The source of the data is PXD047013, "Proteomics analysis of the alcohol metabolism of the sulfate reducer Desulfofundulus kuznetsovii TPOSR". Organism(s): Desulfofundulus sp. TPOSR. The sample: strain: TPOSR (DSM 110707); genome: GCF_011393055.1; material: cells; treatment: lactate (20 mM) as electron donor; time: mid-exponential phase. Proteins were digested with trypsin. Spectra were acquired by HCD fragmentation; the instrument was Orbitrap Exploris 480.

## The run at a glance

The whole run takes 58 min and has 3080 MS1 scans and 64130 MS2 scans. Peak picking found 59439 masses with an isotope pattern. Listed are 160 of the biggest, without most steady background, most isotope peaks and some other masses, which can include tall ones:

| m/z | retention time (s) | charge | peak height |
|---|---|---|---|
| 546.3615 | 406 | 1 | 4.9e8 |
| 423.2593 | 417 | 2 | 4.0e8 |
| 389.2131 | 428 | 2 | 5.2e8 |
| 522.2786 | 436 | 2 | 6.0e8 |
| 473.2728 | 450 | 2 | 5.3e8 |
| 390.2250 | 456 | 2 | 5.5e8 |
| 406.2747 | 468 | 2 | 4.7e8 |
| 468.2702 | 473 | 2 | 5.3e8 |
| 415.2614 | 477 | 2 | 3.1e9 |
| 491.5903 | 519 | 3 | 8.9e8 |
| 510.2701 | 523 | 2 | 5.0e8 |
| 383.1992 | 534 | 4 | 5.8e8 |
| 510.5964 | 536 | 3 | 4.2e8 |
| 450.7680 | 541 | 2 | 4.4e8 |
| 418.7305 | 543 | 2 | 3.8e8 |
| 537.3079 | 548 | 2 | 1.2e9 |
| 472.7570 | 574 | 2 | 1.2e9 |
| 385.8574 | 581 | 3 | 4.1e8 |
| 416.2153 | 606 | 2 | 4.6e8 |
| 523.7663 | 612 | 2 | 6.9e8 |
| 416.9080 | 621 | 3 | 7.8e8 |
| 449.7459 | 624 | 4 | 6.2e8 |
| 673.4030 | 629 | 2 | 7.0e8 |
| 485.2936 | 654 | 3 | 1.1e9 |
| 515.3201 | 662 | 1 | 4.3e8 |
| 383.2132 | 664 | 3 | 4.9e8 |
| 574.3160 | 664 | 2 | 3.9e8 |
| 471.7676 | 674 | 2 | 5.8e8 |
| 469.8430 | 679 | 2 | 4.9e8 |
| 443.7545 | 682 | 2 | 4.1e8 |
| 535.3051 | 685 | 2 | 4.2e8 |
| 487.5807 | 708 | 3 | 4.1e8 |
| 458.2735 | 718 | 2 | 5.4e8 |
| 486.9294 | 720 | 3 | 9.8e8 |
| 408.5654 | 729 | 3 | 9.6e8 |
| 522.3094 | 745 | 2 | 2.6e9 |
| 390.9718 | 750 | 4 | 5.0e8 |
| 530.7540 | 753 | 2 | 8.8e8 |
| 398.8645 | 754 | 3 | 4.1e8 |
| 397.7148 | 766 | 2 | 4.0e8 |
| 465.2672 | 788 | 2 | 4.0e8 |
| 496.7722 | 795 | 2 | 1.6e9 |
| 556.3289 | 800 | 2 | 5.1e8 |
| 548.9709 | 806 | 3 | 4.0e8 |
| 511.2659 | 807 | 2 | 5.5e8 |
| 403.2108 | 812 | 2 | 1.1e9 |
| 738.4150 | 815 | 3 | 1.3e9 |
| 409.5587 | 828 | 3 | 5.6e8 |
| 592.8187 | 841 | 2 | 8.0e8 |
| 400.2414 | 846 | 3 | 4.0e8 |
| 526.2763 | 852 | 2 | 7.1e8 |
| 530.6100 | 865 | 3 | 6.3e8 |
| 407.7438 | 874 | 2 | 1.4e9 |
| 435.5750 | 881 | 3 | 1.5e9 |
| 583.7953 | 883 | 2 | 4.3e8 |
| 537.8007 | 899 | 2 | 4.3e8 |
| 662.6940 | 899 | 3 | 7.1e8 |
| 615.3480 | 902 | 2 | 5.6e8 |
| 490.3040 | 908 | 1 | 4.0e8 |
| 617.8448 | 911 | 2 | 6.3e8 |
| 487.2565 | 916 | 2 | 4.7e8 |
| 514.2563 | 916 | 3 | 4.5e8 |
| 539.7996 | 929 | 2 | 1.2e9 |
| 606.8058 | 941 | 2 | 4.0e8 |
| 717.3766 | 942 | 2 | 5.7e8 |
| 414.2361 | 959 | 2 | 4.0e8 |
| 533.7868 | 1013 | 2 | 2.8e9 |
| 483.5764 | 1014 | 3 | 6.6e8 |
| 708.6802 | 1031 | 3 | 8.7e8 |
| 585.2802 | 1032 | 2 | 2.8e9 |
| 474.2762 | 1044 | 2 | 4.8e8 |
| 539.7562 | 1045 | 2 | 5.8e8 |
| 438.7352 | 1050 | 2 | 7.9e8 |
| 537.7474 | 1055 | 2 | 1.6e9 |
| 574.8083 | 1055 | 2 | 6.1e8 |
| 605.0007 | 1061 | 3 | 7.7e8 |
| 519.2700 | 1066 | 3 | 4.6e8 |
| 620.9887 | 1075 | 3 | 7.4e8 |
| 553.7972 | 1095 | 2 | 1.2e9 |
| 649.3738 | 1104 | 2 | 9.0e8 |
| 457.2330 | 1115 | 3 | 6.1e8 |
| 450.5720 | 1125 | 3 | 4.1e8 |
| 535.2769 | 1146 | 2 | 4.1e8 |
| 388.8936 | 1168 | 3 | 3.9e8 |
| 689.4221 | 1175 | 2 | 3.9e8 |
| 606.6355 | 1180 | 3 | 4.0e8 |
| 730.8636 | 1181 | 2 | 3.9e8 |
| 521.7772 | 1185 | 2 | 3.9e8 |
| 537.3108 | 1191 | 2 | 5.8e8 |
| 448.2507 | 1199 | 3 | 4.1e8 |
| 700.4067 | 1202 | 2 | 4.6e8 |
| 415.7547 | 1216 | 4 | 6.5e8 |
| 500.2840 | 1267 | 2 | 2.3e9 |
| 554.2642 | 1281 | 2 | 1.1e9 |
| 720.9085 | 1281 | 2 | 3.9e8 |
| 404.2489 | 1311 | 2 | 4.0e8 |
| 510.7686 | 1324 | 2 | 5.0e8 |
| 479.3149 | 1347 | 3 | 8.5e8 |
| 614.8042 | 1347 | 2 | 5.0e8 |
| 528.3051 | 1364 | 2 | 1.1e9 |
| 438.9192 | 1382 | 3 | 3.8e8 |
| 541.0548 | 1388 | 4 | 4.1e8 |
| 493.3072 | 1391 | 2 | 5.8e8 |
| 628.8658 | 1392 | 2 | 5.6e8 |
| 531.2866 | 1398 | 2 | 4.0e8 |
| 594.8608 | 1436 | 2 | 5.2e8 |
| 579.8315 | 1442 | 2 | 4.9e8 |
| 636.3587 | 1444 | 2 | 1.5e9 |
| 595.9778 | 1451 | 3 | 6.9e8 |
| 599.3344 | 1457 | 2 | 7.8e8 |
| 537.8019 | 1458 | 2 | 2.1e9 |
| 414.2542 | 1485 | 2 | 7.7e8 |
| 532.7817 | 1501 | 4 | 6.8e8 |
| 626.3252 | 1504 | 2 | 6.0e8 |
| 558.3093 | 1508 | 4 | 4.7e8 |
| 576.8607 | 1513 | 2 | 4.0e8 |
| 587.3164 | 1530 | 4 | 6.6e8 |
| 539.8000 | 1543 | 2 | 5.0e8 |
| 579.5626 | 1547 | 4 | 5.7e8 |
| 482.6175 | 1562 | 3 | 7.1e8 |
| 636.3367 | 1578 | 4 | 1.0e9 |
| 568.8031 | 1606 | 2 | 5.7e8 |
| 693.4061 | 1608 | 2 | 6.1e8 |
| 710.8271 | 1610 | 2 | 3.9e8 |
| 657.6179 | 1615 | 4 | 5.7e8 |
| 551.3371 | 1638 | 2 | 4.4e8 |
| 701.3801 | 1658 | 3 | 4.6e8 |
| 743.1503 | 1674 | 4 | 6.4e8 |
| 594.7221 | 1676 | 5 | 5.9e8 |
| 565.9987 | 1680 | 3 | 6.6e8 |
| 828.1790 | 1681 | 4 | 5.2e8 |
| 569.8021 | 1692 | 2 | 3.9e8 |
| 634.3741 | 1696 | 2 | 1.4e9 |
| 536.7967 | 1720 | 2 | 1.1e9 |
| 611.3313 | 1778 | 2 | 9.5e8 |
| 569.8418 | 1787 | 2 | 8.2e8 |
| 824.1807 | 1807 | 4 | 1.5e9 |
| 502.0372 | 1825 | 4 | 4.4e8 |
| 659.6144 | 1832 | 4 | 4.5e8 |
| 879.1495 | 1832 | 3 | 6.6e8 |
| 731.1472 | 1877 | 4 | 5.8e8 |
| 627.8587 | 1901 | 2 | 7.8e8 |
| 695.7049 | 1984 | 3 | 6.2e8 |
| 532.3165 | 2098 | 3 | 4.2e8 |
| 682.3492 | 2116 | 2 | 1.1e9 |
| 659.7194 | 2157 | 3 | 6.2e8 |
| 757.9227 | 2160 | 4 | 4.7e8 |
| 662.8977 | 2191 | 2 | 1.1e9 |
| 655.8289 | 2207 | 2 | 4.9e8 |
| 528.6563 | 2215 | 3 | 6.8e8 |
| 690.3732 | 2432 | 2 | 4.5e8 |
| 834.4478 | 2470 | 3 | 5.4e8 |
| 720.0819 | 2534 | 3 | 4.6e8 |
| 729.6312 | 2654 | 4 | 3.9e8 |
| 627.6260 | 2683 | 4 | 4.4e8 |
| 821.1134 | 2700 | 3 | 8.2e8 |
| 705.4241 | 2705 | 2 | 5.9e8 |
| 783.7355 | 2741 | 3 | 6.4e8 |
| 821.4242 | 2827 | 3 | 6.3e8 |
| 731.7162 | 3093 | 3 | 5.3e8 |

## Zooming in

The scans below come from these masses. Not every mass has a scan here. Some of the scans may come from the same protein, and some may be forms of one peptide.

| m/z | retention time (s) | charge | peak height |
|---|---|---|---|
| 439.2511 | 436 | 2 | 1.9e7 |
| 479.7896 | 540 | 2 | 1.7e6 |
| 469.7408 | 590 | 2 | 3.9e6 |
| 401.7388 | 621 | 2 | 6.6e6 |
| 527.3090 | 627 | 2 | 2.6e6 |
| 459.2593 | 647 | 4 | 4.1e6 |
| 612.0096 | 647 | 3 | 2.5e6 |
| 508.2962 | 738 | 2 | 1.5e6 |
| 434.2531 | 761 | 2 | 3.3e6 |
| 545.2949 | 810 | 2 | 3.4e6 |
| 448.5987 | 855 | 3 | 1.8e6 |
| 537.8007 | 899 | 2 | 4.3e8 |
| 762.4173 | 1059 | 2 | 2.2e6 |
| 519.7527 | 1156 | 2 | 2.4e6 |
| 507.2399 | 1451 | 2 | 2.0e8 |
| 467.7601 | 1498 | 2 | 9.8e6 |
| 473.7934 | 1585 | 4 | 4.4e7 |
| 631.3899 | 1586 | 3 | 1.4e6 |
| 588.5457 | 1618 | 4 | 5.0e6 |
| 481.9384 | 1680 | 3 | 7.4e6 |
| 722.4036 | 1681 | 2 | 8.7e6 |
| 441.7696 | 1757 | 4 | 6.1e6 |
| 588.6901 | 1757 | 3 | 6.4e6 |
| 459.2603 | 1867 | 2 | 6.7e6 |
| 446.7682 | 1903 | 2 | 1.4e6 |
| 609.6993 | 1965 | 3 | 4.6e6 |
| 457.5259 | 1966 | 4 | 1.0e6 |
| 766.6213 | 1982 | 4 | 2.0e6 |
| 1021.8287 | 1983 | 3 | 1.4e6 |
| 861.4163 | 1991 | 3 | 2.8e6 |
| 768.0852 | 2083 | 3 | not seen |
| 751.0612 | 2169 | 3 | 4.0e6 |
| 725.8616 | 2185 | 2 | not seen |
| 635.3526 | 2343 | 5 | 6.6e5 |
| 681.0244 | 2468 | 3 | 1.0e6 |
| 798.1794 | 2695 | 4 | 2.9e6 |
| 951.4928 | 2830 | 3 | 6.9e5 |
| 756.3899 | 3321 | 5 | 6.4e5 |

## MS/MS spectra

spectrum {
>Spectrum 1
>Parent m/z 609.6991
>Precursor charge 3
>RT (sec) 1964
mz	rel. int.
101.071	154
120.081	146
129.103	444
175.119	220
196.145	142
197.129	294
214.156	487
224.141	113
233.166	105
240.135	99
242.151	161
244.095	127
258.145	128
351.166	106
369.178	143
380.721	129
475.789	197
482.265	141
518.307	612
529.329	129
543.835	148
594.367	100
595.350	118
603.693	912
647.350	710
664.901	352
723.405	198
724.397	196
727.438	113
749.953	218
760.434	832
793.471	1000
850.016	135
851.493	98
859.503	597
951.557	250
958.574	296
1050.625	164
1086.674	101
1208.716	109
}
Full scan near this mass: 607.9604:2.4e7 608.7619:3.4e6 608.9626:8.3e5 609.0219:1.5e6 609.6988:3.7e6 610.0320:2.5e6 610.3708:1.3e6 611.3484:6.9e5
Fragment assignments:
175.12	y1 +R
518.31	y5
647.35	y6 +E
760.43	y7 +L
380.72	y7^2
859.50	y8 +V
958.57	y9 +V
1086.67	y10 +K
543.84	y10^2
664.90	y12^2 +LE
749.95	y14^2 +GL
793.47	y15^2 +S
850.02	y16^2 +L
242.15	b2 +QL
224.14	b2-H2O
369.18	b4-NH3
482.27	b5-NH3
594.37	b6-H2O
595.35	b6-NH3
723.41	b7-H2O
724.40	b7-NH3
951.56	b9-NH3
475.79	b9-H2O^2
1050.63	b10-NH3
101.07	a1
214.16	a2
603.69	prec-H2O^3
240.14	internal EK-H2O
258.15	internal EK
Peptide call: QLSGLLEKVVLEGTGKR - 99%

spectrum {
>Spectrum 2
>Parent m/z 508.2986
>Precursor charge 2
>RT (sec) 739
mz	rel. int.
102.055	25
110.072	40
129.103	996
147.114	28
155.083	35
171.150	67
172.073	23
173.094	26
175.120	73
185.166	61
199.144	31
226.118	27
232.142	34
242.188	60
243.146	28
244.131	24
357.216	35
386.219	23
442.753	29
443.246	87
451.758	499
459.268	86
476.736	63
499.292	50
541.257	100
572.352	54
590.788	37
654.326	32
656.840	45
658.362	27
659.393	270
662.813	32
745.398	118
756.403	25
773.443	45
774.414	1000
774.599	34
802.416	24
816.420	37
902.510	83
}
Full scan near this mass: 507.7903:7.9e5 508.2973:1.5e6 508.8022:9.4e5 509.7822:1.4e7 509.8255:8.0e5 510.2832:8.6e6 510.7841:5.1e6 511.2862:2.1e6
Fragment assignments:
175.12	y1 +R
232.14	y2 +G
459.27	y4 +QV
572.35	y5 +L
659.39	y6 +S
774.41	y7 +D
902.51	y8 +K
451.76	y8^2
242.19	b2 +IK
357.22	b3 +D
756.40	y7-H2O
442.75	y8-H2O^2
443.25	y8-NH3^2
499.29	prec-H2O^2
244.13	internal KD
Peptide call: IKDSLQVGR - 99%

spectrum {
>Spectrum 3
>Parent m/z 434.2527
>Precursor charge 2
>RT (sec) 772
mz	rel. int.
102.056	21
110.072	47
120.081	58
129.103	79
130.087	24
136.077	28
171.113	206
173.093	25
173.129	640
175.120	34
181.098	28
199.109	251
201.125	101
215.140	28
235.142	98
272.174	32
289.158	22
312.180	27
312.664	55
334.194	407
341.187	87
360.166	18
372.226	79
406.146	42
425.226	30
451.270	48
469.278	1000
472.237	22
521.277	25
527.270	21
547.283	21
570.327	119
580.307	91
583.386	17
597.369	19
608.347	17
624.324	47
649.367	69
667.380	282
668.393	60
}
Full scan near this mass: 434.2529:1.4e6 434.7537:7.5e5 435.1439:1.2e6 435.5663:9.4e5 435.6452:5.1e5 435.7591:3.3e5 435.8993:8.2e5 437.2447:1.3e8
Fragment assignments:
372.23	y4
469.28	y5 +P
235.14	y5^2
570.33	y6 +T
667.38	y7 +P
334.19	y7^2
201.13	b2 +SI
129.10	y1-H2O
130.09	y1-NH3
649.37	y7-H2O
173.13	a2
171.11	internal PT-CO
181.10	internal PT-H2O
199.11	internal PT
521.28	internal PTPPAG
Peptide call: SIPTPPAGK - 99%

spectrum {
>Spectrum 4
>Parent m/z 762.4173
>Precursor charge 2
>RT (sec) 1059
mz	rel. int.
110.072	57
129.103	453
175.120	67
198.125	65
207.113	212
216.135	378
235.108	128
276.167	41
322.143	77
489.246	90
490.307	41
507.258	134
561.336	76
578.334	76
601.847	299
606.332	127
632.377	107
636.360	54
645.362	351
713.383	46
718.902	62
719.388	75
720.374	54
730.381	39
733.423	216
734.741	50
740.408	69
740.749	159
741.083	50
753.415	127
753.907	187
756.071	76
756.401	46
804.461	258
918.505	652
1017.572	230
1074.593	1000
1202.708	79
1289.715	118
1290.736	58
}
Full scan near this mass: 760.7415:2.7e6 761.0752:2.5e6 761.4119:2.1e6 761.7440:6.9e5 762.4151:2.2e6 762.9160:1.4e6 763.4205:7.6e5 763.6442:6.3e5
Fragment assignments:
175.12	y1 +R
276.17	y2 +T
490.31	y4 +TL
561.34	y5 +A
632.38	y6 +A
733.42	y7 +T
804.46	y8 +A
918.51	y9 +N
1017.57	y10 +V
1074.59	y11 +G
1202.71	y12 +K
601.85	y12^2
1289.72	y13 +S
645.36	y13^2
718.90	y14^2 +F
235.11	b2 +SF
322.14	b3 +S
507.26	b5 +KG
606.33	b6 +V
720.37	b7 +N
636.36	y13-H2O^2
489.25	b5-H2O
207.11	a2
578.33	a6
753.42	prec-H2O^2
753.91	prec-NH3^2
198.13	internal SK-H2O
216.14	internal SK
Peptide call: SFSKGVNATAATLTR - 99%

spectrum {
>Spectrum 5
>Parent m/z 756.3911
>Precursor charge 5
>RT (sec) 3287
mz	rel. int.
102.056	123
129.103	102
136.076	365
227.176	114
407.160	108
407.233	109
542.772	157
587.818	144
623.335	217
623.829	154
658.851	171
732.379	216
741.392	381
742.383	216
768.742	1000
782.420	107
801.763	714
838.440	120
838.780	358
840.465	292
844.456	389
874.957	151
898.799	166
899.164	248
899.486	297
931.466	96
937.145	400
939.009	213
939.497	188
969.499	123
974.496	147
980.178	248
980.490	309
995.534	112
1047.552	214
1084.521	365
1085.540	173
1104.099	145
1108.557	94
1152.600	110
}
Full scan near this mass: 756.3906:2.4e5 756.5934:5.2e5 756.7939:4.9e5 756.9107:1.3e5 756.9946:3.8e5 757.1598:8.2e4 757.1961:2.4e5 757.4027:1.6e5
Fragment assignments: nothing assigned
Peptide call: unknown

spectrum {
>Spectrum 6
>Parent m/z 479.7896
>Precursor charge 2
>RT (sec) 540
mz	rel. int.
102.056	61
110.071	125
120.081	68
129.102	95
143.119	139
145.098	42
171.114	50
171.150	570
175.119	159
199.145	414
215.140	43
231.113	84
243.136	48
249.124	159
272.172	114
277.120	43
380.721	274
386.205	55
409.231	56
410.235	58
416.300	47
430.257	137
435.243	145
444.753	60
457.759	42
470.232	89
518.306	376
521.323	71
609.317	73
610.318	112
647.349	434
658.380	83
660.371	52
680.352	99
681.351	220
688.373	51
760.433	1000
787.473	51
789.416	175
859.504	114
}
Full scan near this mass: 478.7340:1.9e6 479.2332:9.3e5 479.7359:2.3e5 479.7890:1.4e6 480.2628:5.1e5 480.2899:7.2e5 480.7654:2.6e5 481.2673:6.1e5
Against scan 1, this peptide measures about 868.51 Da lighter. The peaks in common include that scan's y1, y5, y6, y7, y7^2 and y8.
Fragment assignments:
175.12	y1 +R
518.31	y5
647.35	y6 +E
760.43	y7 +L
380.72	y7^2
859.50	y8 +V
430.26	y8^2
199.15	b2 +VV
171.15	a2
215.14	internal LE-CO
243.14	internal LE
102.06	imm E
Peptide call: VVLEGTGKR - 99%

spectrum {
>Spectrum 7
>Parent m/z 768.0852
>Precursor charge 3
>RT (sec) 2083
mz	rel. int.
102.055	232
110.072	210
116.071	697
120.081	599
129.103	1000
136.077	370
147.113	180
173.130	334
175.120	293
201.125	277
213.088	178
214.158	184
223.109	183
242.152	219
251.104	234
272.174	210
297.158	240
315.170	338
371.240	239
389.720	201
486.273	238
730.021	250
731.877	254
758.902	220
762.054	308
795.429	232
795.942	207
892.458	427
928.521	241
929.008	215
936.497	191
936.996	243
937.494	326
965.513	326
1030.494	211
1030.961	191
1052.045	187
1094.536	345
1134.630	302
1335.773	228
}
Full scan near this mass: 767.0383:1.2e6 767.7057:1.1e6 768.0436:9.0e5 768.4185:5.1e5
Fragment assignments:
116.07	y1 +P
928.52	y17^2
201.13	b2 +IS
315.17	b3 +N
937.00	b17^2
297.16	b3-H2O
173.13	a2
102.06	imm E
136.08	imm Y
937.49	b17^2+i
Peptide call: ISNMYEINEALRGPGKVITVP as its M+1 isotope - 90%

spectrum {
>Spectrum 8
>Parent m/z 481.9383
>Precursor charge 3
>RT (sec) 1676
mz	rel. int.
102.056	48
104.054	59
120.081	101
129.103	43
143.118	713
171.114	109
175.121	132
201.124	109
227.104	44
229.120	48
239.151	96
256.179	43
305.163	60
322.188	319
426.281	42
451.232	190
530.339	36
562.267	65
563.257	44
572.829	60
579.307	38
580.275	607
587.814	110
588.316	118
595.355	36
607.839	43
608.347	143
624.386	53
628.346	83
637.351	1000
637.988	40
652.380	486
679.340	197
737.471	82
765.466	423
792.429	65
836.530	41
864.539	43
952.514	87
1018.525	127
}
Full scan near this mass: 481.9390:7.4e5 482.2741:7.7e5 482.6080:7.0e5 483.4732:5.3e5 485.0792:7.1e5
Fragment assignments:
175.12	y1 +R
322.19	y2 +F
451.23	y3 +E
580.28	y4 +E
679.34	y5 +V
792.43	y6 +L
1018.53	y8 +PE
587.81	y9^2 +R
637.35	y10^2 +V
171.11	b2 +GI
426.28	b4 +VR
652.38	b6 +PE
765.47	b7 +L
864.54	b8 +V
305.16	y2-NH3
562.27	y4-H2O
579.31	y9-NH3^2
628.35	y10-H2O^2
143.12	a2
624.39	a6
737.47	a7
201.12	internal VE-CO
227.10	internal PE
229.12	internal VE
256.18	internal VR
102.06	imm E
120.08	imm F
588.32	y9^2+i
Peptide call: GIVRPELVEEFR - 99%

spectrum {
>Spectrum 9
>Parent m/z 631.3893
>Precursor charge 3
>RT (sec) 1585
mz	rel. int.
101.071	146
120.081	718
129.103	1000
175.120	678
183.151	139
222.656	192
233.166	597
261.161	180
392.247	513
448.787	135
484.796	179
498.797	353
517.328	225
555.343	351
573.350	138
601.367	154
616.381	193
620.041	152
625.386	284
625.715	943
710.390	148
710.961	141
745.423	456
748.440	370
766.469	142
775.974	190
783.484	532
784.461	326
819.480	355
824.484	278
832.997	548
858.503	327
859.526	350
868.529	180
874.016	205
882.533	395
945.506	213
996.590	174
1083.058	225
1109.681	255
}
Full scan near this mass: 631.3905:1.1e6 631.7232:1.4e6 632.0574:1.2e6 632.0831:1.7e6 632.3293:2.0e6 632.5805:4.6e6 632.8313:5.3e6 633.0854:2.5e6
Fragment assignments:
175.12	y1 +R
222.66	y3^2 +LR
573.35	y4 +E
783.48	y6 +PI
392.25	y6^2
448.79	y7^2 +I
710.96	y12^2
517.33	y13^3 +E
833.00	y14^2 +D
882.53	y15^2 +V
996.59	b9
498.80	b9^2
1109.68	b10 +I
555.34	b10^2
859.53	b15^2
766.47	y6-NH3
824.48	y14-NH3^2
874.02	y15-NH3^2
625.39	prec-H2O^3
625.72	prec-NH3^3
Peptide call: KVDELGRVVIPIELRR - 99%

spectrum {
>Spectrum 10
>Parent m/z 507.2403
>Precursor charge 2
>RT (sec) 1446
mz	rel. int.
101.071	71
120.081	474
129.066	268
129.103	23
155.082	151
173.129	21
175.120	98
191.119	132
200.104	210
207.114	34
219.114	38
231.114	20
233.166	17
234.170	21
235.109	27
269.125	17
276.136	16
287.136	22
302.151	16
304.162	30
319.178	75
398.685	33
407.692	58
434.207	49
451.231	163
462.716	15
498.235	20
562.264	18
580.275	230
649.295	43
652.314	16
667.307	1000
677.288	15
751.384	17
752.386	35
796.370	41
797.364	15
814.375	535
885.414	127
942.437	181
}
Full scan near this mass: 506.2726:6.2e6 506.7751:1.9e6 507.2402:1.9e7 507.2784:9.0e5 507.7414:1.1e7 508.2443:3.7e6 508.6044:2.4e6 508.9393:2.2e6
Fragment assignments:
175.12	y1 +R
304.16	y2 +E
451.23	y3 +F
580.28	y4 +E
667.31	y5 +S
814.38	y6 +F
407.69	y6^2
885.41	y7 +A
942.44	y8 +G
129.07	b2 +AG
200.10	b3 +A
434.21	b5 +FS
287.14	y2-NH3
562.26	y4-H2O
649.30	y5-H2O
796.37	y6-H2O
398.69	y6-H2O^2
462.72	y8-H2O^2
101.07	a2
498.24	prec-H2O^2
191.12	internal AF-CO
207.11	internal FS-CO
219.11	internal AF
235.11	internal FS
276.14	internal GAF
120.08	imm F
Peptide call: AGAFSEFER - 99%

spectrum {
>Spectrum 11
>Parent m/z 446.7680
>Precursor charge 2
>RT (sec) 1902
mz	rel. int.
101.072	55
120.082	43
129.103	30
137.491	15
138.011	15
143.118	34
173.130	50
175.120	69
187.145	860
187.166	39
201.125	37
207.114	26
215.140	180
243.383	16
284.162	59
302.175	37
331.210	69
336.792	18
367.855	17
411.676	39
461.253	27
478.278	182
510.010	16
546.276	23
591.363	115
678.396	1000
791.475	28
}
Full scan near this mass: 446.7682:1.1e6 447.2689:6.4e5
Fragment assignments:
175.12	y1 +R
331.21	y3 +GV
478.28	y4 +F
591.36	y5 +L
678.40	y6 +S
791.48	y7 +L
215.14	b2 +TL
302.18	b3 +S
461.25	y4-NH3
284.16	b3-H2O
187.15	a2
173.13	internal LS-CO
201.13	internal LS
120.08	imm F
Peptide call: TLSLFGVR - 99%

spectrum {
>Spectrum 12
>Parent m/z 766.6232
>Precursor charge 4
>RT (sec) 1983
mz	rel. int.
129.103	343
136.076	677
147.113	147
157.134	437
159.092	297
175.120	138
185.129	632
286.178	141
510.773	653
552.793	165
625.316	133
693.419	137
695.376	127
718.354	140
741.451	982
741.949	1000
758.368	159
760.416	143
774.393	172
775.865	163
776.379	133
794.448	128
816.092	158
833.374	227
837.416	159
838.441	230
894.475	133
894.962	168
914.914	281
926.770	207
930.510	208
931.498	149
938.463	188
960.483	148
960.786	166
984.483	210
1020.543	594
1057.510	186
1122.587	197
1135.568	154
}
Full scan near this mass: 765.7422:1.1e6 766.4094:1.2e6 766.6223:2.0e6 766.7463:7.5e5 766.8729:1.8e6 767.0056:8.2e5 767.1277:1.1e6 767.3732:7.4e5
Fragment assignments:
147.11	y1 +K
695.38	y6
794.45	y7 +V
1020.54	y9 +PE
510.77	y9^2
1135.57	y10 +D
625.32	y11^2 +N
718.35	y12^2 +W
775.87	y13^2 +D
833.37	y14^2 +D
914.91	y15^2 +Y
926.77	y23^3
185.13	b2 +IA
286.18	b3 +T
1122.59	b10
129.10	y1-H2O
552.79	b10-H2O^2
157.13	a2
136.08	imm Y
159.09	imm W
Peptide call: IATPLRDPEEIYDDWNDPEVDKAYAK - 99%

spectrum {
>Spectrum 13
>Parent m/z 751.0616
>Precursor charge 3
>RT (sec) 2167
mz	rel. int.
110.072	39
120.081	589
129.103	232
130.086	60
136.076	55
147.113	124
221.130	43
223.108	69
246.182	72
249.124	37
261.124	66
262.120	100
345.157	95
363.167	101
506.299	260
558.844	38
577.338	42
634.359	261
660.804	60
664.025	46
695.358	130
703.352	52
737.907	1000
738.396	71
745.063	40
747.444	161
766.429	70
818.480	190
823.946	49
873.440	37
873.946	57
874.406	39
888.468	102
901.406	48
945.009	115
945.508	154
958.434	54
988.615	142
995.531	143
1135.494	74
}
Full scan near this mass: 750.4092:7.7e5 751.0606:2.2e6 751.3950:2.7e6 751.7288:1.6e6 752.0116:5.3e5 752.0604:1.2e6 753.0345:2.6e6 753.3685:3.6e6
Fragment assignments:
147.11	y1 +K
246.18	y2 +V
506.30	y4 +PY
577.34	y5 +A
634.36	y6 +G
747.44	y7 +I
818.48	y8 +A
558.84	y11^2 +KGL
766.43	y14^2 +HMF
823.95	y15^2 +D
888.47	y16^2 +E
945.01	y17^2 +L
995.53	y18^2 +T
664.03	y18^3
262.12	b3 +GGF
363.17	b4 +T
1135.49	b10
660.80	b12^2 +KG
873.44	b17^2
129.10	y1-H2O
130.09	y1-NH3
345.16	b4-H2O
745.06	prec-H2O^3
221.13	internal FT-CO
249.12	internal FT
261.12	internal PY
110.07	imm H
120.08	imm F
136.08	imm Y
873.95	b17^2+i
945.51	y17^2+i
Peptide call: GGFTLEDHMFKGLAIGAPYVK - 99%

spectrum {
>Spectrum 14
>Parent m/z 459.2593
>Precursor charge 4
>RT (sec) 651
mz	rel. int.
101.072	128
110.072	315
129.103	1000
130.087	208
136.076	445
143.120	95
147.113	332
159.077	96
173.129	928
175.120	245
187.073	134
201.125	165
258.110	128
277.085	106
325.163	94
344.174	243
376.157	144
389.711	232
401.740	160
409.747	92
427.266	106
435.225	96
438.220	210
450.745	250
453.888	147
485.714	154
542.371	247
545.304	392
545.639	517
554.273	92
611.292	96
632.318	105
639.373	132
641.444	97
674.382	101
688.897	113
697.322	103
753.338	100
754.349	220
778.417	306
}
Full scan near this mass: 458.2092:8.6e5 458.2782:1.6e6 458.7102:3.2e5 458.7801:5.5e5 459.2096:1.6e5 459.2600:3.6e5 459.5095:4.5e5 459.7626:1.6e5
Fragment assignments:
147.11	y1 +K
778.42	y6
389.71	y6^2
639.37	y11^2
688.90	y12^2 +V
545.30	y15^3 +GEA
201.13	b2 +TV
129.10	y1-H2O
130.09	y1-NH3
173.13	a2
258.11	internal GEA
136.08	imm Y
545.64	y15^3+i
Peptide call: TVGEAVKSGKVPNEYKK - 90%

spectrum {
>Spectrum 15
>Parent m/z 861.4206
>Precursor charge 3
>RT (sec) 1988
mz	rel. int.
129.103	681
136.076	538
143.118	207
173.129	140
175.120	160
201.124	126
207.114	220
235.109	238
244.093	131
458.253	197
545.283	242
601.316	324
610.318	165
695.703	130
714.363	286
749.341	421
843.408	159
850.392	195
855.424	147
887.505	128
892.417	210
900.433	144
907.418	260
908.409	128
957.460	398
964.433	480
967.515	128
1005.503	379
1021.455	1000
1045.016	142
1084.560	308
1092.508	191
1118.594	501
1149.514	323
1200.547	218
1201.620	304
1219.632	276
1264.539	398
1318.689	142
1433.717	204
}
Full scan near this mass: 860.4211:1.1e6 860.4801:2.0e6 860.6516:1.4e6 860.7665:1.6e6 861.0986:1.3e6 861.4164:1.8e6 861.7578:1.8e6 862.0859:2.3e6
Fragment assignments:
175.12	y1 +R
458.25	y3 +PW
545.28	y4 +S
749.34	y6 +GM(ox)
850.39	y7 +T
907.42	y8 +G
964.43	y9 +G
1021.46	y10 +G
1092.51	y11 +A
1149.51	y12 +G
1264.54	y13 +D
235.11	b2 +YA
892.42	b8
1005.50	b9 +L
1118.59	b10 +L
1219.63	b11 +T
610.32	b11^2
1318.69	b12 +V
1433.72	b13 +D
843.41	y8-CH4SO
900.43	y9-CH4SO
957.46	y10-CH4SO
1200.55	y13-CH4SO
1201.62	b11-H2O
601.32	b11-H2O^2
207.11	a2
855.42	prec-H2O^3
173.13	internal TV-CO
201.12	internal TV
244.09	internal DGA
136.08	imm Y
Peptide call: YASDARLDLLTVDGAGGGTGM(ox)SPWR - 99%

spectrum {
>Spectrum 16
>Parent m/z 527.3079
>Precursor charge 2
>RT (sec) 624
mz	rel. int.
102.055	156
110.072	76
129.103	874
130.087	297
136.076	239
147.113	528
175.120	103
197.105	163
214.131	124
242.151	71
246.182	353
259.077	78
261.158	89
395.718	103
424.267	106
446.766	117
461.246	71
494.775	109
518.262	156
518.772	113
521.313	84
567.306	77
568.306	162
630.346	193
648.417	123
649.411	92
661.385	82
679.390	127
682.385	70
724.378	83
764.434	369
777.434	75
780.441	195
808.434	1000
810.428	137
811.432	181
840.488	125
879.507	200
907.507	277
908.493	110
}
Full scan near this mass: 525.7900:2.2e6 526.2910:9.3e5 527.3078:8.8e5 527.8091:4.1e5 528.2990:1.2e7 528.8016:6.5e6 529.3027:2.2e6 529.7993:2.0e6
Fragment assignments:
147.11	y1 +K
246.18	y2 +V
630.35	y6
840.49	y8 +PL
214.13	b2 +GR
424.27	b4 +PL
679.39	b7 +PGT
808.43	b8 +E
907.51	b9 +V
129.10	y1-H2O
130.09	y1-NH3
197.11	b2-NH3
661.39	b7-H2O
395.72	b8-H2O^2
780.44	a8
879.51	a9
102.06	imm E
Peptide call: GRPLPGTEVK - 99%

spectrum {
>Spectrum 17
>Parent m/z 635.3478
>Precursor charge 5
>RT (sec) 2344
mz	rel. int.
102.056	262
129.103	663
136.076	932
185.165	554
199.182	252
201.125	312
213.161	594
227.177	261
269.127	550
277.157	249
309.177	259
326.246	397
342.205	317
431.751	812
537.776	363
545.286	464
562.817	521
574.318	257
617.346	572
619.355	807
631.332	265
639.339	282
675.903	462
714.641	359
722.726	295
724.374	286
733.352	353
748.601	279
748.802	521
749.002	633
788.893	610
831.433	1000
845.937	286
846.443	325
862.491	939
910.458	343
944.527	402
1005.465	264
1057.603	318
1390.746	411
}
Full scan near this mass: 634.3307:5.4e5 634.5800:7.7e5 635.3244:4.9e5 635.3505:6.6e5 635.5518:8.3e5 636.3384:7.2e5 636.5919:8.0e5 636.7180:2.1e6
Fragment assignments: nothing assigned
Peptide call: none found

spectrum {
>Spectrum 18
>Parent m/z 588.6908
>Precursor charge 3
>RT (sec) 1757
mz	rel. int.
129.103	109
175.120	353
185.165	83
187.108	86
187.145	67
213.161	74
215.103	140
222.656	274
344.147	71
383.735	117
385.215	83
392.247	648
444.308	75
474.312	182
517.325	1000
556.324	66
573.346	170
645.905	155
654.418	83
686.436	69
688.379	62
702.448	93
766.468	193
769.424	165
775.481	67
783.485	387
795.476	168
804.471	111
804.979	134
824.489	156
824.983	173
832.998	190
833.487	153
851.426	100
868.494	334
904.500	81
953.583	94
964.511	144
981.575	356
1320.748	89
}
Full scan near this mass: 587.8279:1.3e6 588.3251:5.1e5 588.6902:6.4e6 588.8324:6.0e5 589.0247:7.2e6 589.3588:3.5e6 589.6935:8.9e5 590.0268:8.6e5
Compared with scan 9, this peptide measures about 128.10 Da lighter. Shared peaks include that scan's y1, y3^2, y4, y6, y6^2, y13^3 and y14^2. Moved by the same mass, divided by the ion's charge: scan 9's b9 to 868.49 (b8 here), b10 to 981.58 (b9 here), b15^2 to 795.48 (b14^2 here).
Fragment assignments:
175.12	y1 +R
444.31	y3 +LR
222.66	y3^2
573.35	y4 +E
686.44	y5 +I
783.49	y6 +P
392.25	y6^2
654.42	y11^2
474.31	y12^3 +L
775.48	y13^2 +E
517.33	y13^3
833.00	y14^2 +D
215.10	b2 +VD
344.15	b3 +E
769.42	b7
385.22	b7^2
868.49	b8 +V
981.58	b9 +I
1320.75	b12 +PIE
795.48	b14^2 +LR
556.32	y4-NH3
766.47	y6-NH3
383.74	y6-NH3^2
645.91	y11-NH3^2
702.45	y12-NH3^2
824.49	y14-NH3^2
187.11	a2
953.58	a9
185.17	internal VI-CO
213.16	internal VI
824.98	y14-NH3^2+i
Peptide call: VDELGRVVIPIELRR - 99%

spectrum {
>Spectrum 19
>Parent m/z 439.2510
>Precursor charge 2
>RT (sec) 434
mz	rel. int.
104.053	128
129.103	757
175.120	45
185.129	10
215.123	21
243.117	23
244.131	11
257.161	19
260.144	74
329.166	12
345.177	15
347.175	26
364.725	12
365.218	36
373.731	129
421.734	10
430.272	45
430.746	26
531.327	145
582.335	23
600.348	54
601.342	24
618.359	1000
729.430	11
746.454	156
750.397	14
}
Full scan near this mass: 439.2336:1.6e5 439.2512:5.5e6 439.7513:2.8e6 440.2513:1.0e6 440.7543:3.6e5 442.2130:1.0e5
Fragment assignments:
175.12	y1 +R
531.33	y5
618.36	y6 +S
746.45	y7 +K
373.73	y7^2
260.14	b2 +MK
347.18	b3 +S
257.16	y2-NH3
600.35	y6-H2O
729.43	y7-NH3
364.73	y7-H2O^2
365.22	y7-NH3^2
243.12	b2-NH3
329.17	b3-H2O
345.18	internal STGV
104.05	imm M
Peptide call: MKSTGVVR - 99%

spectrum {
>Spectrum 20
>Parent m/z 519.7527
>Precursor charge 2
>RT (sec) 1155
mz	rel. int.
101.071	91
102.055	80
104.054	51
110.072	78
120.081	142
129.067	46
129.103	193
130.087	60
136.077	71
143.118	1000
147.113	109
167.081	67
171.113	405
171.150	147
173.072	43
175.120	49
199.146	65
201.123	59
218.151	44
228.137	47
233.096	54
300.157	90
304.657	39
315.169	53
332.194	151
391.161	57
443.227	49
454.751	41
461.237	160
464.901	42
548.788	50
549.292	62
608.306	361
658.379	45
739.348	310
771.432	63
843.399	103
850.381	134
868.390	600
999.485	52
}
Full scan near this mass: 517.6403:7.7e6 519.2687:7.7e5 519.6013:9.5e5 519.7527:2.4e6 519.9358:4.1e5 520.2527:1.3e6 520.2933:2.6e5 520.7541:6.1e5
Fragment assignments:
147.11	y1 +K
218.15	y2 +A
332.19	y3 +N
461.24	y4 +E
608.31	y5 +F
304.66	y5^2
739.35	y6 +M
868.39	y7 +E
171.11	b2 +AV
300.16	b3 +E
129.10	y1-H2O
130.09	y1-NH3
201.12	y2-NH3
315.17	y3-NH3
443.23	y4-H2O
850.38	y7-H2O
143.12	a2
391.16	internal FEN
102.06	imm E
104.05	imm M
120.08	imm F
Peptide call: AVEMFENAK - 99%

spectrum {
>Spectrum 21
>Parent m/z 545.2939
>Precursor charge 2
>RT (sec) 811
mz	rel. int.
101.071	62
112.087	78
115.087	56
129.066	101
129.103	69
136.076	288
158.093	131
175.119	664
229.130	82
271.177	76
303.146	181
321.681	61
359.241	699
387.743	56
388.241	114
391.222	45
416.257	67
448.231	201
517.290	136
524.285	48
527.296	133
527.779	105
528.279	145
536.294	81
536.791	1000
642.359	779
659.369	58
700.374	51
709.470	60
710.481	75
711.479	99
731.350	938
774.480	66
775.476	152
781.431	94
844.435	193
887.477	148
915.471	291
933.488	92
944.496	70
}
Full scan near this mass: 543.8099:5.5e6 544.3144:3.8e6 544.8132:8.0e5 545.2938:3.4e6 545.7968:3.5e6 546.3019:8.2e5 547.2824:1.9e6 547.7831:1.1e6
Fragment assignments:
175.12	y1 +R
359.24	y3 +LA
642.36	y6 +PAD
321.68	y6^2
129.07	b2 +GA
448.23	b4 +YR
731.35	b7 +PAD
844.44	b8 +L
915.47	b9 +A
158.09	y1-NH3
229.13	y2-NH3
527.30	y5-H2O
528.28	y5-NH3
781.43	y7-NH3
391.22	y7-NH3^2
944.50	y8-NH3
101.07	a2
887.48	a9
536.29	prec-H2O^2
112.09	imm R-NH3
136.08	imm Y
Peptide call: GAYRPADLAR - 99%

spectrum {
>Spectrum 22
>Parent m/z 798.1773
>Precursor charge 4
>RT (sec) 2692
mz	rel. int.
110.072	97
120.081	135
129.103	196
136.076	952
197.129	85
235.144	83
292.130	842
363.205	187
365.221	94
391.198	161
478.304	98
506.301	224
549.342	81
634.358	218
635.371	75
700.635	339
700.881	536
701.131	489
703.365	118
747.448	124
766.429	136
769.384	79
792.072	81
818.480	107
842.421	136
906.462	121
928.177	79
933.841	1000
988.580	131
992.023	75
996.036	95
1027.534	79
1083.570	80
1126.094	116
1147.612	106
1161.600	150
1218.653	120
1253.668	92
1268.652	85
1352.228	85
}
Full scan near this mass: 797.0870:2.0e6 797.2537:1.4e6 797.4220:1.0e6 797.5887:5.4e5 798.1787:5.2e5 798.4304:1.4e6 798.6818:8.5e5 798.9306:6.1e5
Against scan 13, the neutral mass is about 938.52 Da heavier. Shared peaks include that scan's y4, y6, y7, y8 and y14^2.
Fragment assignments:
506.30	y4
634.36	y6 +GA
747.45	y7 +I
818.48	y8 +A
988.58	y10 +GL
766.43	y14^2
1126.09	y21^2
1161.60	y22^2 +A
1253.67	y24^2 +AI
933.84	y27^3 +PPV
292.13	b3 +GAY
391.20	b4 +V
129.10	y1-H2O
363.21	a4
197.13	internal VP
365.22	internal PPVA
478.30	internal PPVAI
549.34	internal PPVAIA
110.07	imm H
120.08	imm F
136.08	imm Y
Peptide call: GAYVPPVAIAGGFTLEDHMFKGLAIGAPYVK - 90%

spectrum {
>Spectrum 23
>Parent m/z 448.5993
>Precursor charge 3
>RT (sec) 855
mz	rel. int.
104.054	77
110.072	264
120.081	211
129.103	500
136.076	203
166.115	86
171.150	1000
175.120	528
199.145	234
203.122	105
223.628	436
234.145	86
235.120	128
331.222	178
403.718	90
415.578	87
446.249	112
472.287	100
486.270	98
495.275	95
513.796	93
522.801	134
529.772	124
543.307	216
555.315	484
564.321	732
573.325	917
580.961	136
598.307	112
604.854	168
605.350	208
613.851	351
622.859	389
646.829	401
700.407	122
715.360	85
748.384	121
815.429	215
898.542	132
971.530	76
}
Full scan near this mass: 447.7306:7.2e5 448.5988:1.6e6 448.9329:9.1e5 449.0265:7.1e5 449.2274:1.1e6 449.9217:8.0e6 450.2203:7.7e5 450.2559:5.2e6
Fragment assignments:
175.12	y1 +R
331.22	y2 +R
166.12	y2^2
446.25	y3 +D
223.63	y3^2
522.80	y8^2
573.33	y9^2 +T
622.86	y10^2 +V
415.58	y10^3
199.15	b2 +VV
898.54	b8
513.80	y8-H2O^2
564.32	y9-H2O^2
613.85	y10-H2O^2
171.15	a2
472.29	internal TTIR
Peptide call: VVTTIRIDDRR - 99%

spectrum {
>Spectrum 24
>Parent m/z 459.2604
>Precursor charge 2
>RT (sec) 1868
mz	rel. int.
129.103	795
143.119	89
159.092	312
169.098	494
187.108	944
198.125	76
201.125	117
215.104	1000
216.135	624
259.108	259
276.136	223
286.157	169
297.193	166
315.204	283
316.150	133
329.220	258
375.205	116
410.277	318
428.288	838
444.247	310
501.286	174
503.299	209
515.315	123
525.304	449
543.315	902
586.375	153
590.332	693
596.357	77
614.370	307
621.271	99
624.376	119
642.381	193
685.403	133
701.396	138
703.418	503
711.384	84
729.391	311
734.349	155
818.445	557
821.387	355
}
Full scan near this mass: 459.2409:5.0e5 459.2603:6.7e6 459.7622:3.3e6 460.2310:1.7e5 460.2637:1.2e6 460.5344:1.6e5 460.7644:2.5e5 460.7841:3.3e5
Fragment assignments:
276.14	y2 +WA
375.21	y3 +V
503.30	y4 +K
590.33	y5 +S
703.42	y6 +L
818.45	y7 +D
215.10	b2 +VD
543.32	b5 +LSK
642.38	b6 +V
685.40	y6-H2O
525.30	b5-H2O
624.38	b6-H2O
187.11	a2
198.13	internal SK-H2O
201.13	internal LS
216.14	internal SK
286.16	internal VW
297.19	internal SKV-H2O
315.20	internal SKV
316.15	internal DLS
329.22	internal LSK
428.29	internal LSKV
444.25	internal DLSK
501.29	internal SKVW
159.09	imm W
Peptide call: VDLSKVWA - 99%

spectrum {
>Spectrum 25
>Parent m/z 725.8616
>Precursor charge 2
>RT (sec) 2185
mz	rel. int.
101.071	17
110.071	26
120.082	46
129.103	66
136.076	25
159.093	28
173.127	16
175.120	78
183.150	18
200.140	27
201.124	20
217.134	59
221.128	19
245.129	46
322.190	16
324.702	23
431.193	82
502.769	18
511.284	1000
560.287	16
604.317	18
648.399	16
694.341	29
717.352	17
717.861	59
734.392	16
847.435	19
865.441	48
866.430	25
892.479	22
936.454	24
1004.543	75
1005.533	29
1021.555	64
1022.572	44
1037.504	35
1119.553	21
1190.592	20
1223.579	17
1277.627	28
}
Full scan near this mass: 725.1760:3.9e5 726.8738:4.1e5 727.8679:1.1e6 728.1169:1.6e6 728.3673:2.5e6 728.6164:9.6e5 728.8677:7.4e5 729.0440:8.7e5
Fragment assignments: nothing assigned
Peptide call: unassigned

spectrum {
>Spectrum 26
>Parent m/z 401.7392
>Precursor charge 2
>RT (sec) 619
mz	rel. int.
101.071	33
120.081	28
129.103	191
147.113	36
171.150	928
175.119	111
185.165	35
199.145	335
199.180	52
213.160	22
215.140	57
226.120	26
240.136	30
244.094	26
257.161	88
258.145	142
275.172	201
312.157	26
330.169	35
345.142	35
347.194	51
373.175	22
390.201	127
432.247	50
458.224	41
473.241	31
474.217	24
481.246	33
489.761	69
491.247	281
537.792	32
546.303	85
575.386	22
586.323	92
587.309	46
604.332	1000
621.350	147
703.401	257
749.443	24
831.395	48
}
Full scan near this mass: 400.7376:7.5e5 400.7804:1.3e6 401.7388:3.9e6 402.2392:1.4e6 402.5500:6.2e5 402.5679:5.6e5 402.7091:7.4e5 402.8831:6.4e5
Against scan 6, this peptide measures about 156.10 Da lighter. The peaks in common include scan 6's b2. Shifted by that mass: that scan's y6 to 491.25 (y5 here), y7 to 604.33 (y6 here), y8 to 703.40 (y7 here).
Fragment assignments:
147.11	y1 +K
491.25	y5
604.33	y6 +L
703.40	y7 +V
199.15	b2 +VV
129.10	y1-H2O
473.24	y5-H2O
474.22	y5-NH3
586.32	y6-H2O
587.31	y6-NH3
171.15	a2
185.17	internal VL-CO
213.16	internal VL
345.14	internal EGTG
Peptide call: VVLEGTGK - 80%

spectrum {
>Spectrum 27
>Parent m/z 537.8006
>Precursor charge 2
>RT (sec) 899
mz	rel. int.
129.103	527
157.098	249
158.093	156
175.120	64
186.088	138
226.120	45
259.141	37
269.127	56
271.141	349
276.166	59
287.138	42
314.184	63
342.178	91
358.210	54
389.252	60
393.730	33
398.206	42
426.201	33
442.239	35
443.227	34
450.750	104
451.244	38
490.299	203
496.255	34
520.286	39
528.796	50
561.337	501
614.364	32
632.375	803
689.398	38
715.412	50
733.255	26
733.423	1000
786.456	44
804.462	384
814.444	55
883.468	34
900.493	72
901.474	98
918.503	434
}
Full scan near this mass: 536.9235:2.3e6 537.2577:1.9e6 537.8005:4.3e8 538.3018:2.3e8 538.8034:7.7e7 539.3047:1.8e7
Against scan 4, this peptide measures about 449.23 Da lighter. Shared peaks include scan 4's y1, y2, y4, y5, y6, y7, y8 and y9. Shifted by that mass: that scan's b6 to 157.10 (b2 here), b7 to 271.14 (b3 here).
Fragment assignments:
175.12	y1 +R
276.17	y2 +T
389.25	y3 +L
490.30	y4 +T
561.34	y5 +A
632.38	y6 +A
733.42	y7 +T
804.46	y8 +A
918.50	y9 +N
157.10	b2 +GV
271.14	b3 +N
342.18	b4 +A
443.23	b5 +T
158.09	y1-NH3
259.14	y2-NH3
614.36	y6-H2O
715.41	y7-H2O
358.21	y7-H2O^2
786.46	y8-H2O
393.73	y8-H2O^2
901.47	y9-NH3
450.75	y9-H2O^2
451.24	y9-NH3^2
426.20	b5-NH3
496.26	b6-H2O
129.10	a2
314.18	a4
528.80	prec-H2O^2
186.09	internal NA
269.13	internal NAT-H2O
287.14	internal NAT
Peptide call: GVNATAATLTR - 99%

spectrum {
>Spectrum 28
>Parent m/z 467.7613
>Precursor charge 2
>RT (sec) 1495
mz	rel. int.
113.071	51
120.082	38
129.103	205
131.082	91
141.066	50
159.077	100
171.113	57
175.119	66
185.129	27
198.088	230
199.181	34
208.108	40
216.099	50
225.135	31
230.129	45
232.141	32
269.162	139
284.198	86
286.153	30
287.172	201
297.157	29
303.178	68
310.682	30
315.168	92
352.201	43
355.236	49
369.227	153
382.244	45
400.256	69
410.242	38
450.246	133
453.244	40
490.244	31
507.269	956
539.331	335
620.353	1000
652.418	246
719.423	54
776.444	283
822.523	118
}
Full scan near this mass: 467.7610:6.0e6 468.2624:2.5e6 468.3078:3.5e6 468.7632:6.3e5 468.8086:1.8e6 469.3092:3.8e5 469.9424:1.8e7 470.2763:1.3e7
Fragment assignments:
175.12	y1 +R
232.14	y2 +G
303.18	y3 +A
450.25	y4 +F
507.27	y5 +G
620.35	y6 +L
310.68	y6^2
719.42	y7 +V
776.44	y8 +G
159.08	b2 +GT
216.10	b3 +G
315.17	b4 +V
286.15	y3-NH3
490.24	y5-NH3
141.07	b2-H2O
198.09	b3-H2O
297.16	b4-H2O
410.24	b5-H2O
131.08	a2
287.17	a4
171.11	internal LG
120.08	imm F
Peptide call: GTGVLGFAGR - 99%

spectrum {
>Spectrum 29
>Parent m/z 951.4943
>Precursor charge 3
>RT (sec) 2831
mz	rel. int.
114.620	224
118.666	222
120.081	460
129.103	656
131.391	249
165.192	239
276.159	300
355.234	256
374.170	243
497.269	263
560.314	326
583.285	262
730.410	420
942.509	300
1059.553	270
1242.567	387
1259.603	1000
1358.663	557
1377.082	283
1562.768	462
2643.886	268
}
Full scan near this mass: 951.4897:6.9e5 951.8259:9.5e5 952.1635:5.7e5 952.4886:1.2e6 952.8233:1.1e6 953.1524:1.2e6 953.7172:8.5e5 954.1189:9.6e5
Fragment assignments:
276.16	y2 +EK
560.31	y5 +NGL
730.41	y7 +GL
1259.60	y12
1358.66	y13 +V
1562.77	y15 +GF
497.27	b9^2
129.10	y1-H2O
1242.57	y12-NH3
120.08	imm F
Peptide call: FYKQGNLAAALLGFVGDDNQGLNGLEK - 90%

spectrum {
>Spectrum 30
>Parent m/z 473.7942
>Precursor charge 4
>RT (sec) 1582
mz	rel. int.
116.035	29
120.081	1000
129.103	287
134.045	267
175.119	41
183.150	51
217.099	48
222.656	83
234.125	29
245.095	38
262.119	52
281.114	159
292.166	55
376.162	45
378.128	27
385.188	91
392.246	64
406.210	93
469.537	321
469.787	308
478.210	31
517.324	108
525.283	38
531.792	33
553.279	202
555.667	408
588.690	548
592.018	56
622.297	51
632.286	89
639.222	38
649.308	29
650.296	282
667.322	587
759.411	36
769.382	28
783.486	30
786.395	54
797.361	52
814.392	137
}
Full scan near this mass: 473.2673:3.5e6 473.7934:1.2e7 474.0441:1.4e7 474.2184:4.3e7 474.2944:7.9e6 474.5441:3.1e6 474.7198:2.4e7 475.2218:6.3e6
Same neutral mass as scan 9, at another charge and at about the same time. Shared peaks include that scan's y1, y3^2, y6, y6^2 and y13^3.
Fragment assignments:
175.12	y1 +R
222.66	y3^2 +LR
783.49	y6 +PIE
392.25	y6^2
517.32	y13^3
555.67	y14^3 +D
588.69	y15^3 +V
469.54	prec-NH3^4
469.79	prec-NH3^4+i
Peptide call: KVDELGRVVIPIELRR - 90%

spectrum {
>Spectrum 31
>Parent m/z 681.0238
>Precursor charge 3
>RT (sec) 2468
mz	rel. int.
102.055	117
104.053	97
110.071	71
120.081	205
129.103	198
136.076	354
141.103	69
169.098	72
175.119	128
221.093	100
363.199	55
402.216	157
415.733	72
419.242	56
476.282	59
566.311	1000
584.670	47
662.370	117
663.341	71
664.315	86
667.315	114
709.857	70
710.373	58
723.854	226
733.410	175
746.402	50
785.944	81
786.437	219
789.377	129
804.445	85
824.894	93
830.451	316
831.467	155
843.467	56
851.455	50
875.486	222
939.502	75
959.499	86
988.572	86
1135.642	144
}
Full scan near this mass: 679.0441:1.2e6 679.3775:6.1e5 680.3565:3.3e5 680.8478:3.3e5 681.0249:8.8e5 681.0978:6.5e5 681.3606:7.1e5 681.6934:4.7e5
Fragment assignments:
733.41	y6
804.45	y7 +A
875.49	y8 +A
988.57	y9 +I
1135.64	y10 +F
746.40	y13^2 +EQV
939.50	y17^2
221.09	b2 +YG
129.10	y1-H2O
786.44	y7-H2O
102.06	imm E
120.08	imm F
136.08	imm Y
Peptide call: YGESLEQVFIAASELKEK - 90%

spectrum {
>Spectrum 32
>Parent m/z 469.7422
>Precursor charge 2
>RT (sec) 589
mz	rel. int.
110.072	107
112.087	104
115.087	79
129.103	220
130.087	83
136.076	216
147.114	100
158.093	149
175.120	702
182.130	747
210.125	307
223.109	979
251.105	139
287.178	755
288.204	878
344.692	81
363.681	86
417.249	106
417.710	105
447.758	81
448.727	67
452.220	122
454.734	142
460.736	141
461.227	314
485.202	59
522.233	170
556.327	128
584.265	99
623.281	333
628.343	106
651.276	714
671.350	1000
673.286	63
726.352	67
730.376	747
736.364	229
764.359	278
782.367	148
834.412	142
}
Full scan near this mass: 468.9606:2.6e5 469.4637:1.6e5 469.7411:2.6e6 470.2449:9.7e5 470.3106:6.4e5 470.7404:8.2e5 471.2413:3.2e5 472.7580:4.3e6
Fragment assignments:
175.12	y1 +R
288.20	y2 +L
417.25	y3 +E
287.18	y4^2 +R
344.69	y5^2 +D
251.11	b2 +SY
522.23	b4 +DR
651.28	b5 +E
764.36	b6 +L
158.09	y1-NH3
556.33	y4-NH3
671.35	y5-NH3
834.41	y6-NH3
417.71	y6-NH3^2
223.11	a2
623.28	a5
736.36	a6
460.74	prec-H2O^2
461.23	prec-NH3^2
112.09	imm R-NH3
136.08	imm Y
Peptide call: SYDRELR - 90%

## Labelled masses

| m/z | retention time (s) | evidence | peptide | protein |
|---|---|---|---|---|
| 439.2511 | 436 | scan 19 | MKSTGVVR | Transcriptional pleiotropic regulator of transition state genes (A0A1M6HUV3) |
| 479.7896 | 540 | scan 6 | VVLEGTGKR | Stage V sporulation protein D (Sporulation-specific penicillin-binding protein) (A0A1M6BAJ0) |
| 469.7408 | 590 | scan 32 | SYDRELR | Stage V sporulation protein D (Sporulation-specific penicillin-binding protein) (A0A1M6BAJ0) |
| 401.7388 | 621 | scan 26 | VVLEGTGK (uncertain) | Stage V sporulation protein D (Sporulation-specific penicillin-binding protein) (A0A1M6BAJ0), if the peptide is right |
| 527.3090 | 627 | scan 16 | GRPLPGTEVK | DUF4198 domain-containing protein (A0A6N7IRZ9) |
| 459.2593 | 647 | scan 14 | TVGEAVKSGKVPNEYKK | Glutamate synthase domain-containing protein 2 (A0A1M6JKA8) |
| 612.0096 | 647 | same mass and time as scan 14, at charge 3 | TVGEAVKSGKVPNEYKK | Glutamate synthase domain-containing protein 2 (A0A1M6JKA8) |
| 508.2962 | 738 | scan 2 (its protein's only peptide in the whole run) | IKDSLQVGR | Selenium metabolism protein YedF (A0A1M6A913) (rests on one peptide) |
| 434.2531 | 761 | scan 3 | SIPTPPAGK | Endonuclease, Uma2 family (Restriction endonuclease fold) (A0A1M6C341) |
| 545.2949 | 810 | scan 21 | GAYRPADLAR | Glutamate synthase domain-containing protein 2 (A0A1M6JKA8) |
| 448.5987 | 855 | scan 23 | VVTTIRIDDRR | Uncharacterized protein, MTH1187 family (A0A1M6ACI9) |
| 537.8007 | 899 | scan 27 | GVNATAATLTR | Glutamate synthase domain-containing protein 2 (A0A1M6JKA8) |
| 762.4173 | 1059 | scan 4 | SFSKGVNATAATLTR | Glutamate synthase domain-containing protein 2 (A0A1M6JKA8) |
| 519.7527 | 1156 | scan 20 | AVEMFENAK | Transcriptional pleiotropic regulator of transition state genes (A0A1M6HUV3) |
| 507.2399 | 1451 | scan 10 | AGAFSEFER | Glutamate synthase domain-containing protein 2 (A0A1M6JKA8) |
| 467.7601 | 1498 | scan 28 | GTGVLGFAGR | Ferredoxin (A0A1M6G4D0) |
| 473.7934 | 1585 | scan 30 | KVDELGRVVIPIELRR | Transcriptional pleiotropic regulator of transition state genes (A0A1M6HUV3) |
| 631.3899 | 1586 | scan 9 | KVDELGRVVIPIELRR | Transcriptional pleiotropic regulator of transition state genes (A0A1M6HUV3) |
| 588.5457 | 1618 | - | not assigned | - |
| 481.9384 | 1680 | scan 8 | GIVRPELVEEFR | Radical SAM core domain-containing protein (A0A1M6D8U2) |
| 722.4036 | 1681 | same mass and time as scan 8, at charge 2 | GIVRPELVEEFR | Radical SAM core domain-containing protein (A0A1M6D8U2) |
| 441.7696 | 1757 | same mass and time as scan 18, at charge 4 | VDELGRVVIPIELRR | Transcriptional pleiotropic regulator of transition state genes (A0A1M6HUV3) |
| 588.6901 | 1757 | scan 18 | VDELGRVVIPIELRR | Transcriptional pleiotropic regulator of transition state genes (A0A1M6HUV3) |
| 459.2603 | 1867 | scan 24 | VDLSKVWA | Endonuclease, Uma2 family (Restriction endonuclease fold) (A0A1M6C341) |
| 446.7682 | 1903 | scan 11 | TLSLFGVR | DUF4198 domain-containing protein (A0A6N7IRZ9) |
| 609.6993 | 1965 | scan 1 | QLSGLLEKVVLEGTGKR | Stage V sporulation protein D (Sporulation-specific penicillin-binding protein) (A0A1M6BAJ0) |
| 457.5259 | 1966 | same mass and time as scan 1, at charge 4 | QLSGLLEKVVLEGTGKR | Stage V sporulation protein D (Sporulation-specific penicillin-binding protein) (A0A1M6BAJ0) |
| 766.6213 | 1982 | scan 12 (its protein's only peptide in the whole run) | IATPLRDPEEIYDDWNDPEVDKAYAK | Uncharacterized protein (A0A1M6EJ20) (rests on one peptide) |
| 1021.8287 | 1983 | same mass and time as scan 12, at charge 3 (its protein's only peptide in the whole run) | IATPLRDPEEIYDDWNDPEVDKAYAK | Uncharacterized protein (A0A1M6EJ20) (rests on one peptide) |
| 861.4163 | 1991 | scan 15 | YASDARLDLLTVDGAGGGTGM(ox)SPWR | Glutamate synthase domain-containing protein 2 (A0A1M6JKA8) |
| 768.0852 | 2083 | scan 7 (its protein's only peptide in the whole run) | ISNMYEINEALRGPGKVITVP as its M+1 isotope | Selenium metabolism protein YedF (A0A1M6A913) (rests on one peptide) |
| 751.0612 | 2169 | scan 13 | GGFTLEDHMFKGLAIGAPYVK | Glutamate synthase domain-containing protein 2 (A0A1M6JKA8) |
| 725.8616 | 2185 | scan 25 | not assigned | - |
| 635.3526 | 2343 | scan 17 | not assigned | - |
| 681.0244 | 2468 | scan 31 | YGESLEQVFIAASELKEK | Glutamate synthase domain-containing protein 2 (A0A1M6JKA8) |
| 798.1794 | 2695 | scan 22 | GAYVPPVAIAGGFTLEDHMFKGLAIGAPYVK | Glutamate synthase domain-containing protein 2 (A0A1M6JKA8) |
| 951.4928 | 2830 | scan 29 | FYKQGNLAAALLGFVGDDNQGLNGLEK | Stage V sporulation protein D (Sporulation-specific penicillin-binding protein) (A0A1M6BAJ0) |
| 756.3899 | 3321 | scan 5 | not assigned | - |

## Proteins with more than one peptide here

- Scans 1, 6, 29 and 32: 4 peptides of Stage V sporulation protein D (Sporulation-specific penicillin-binding protein) (SAMN02745219_00367, A0A1M6BAJ0, Desulfofundulus thermosubterraneus). These scans cover residues 147-180 and 462-478 of its 696 residues. Scan 26 may belong here too.
- Scans 2 and 7: 2 peptides of Selenium metabolism protein YedF (SAMN02745219_00059, A0A1M6A913, Desulfofundulus thermosubterraneus). These scans cover residues 176-205 of its 205 residues.
- Scans 3 and 24: 2 peptides of Endonuclease, Uma2 family (Restriction endonuclease fold) (SAMN02745219_00578, A0A1M6C341, Desulfofundulus thermosubterraneus). These scans cover residues 2-10 and 180-187 of its 187 residues.
- Scans 4, 10, 13, 14, 15, 21, 22, 27 and 31: 9 peptides of Glutamate synthase domain-containing protein 2 (SAMN02745219_02632, A0A1M6JKA8, Desulfofundulus thermosubterraneus). These scans cover residues 2-16, 265-273, 305-314, 318-342, 369-399 and 416-450 of its 526 residues.
- Scans 9, 18, 19, 20 and 30: 4 peptides of Transcriptional pleiotropic regulator of transition state genes (SAMN02745219_02111, A0A1M6HUV3, Desulfofundulus thermosubterraneus). These scans cover residues 1-24 and 74-82 of its 84 residues.
- Scans 11 and 16: 2 peptides of DUF4198 domain-containing protein (GFC01_06440, A0A6N7IRZ9, Desulfofundulus thermobenzoicus). These scans cover residues 174-183 and 241-248 of its 248 residues.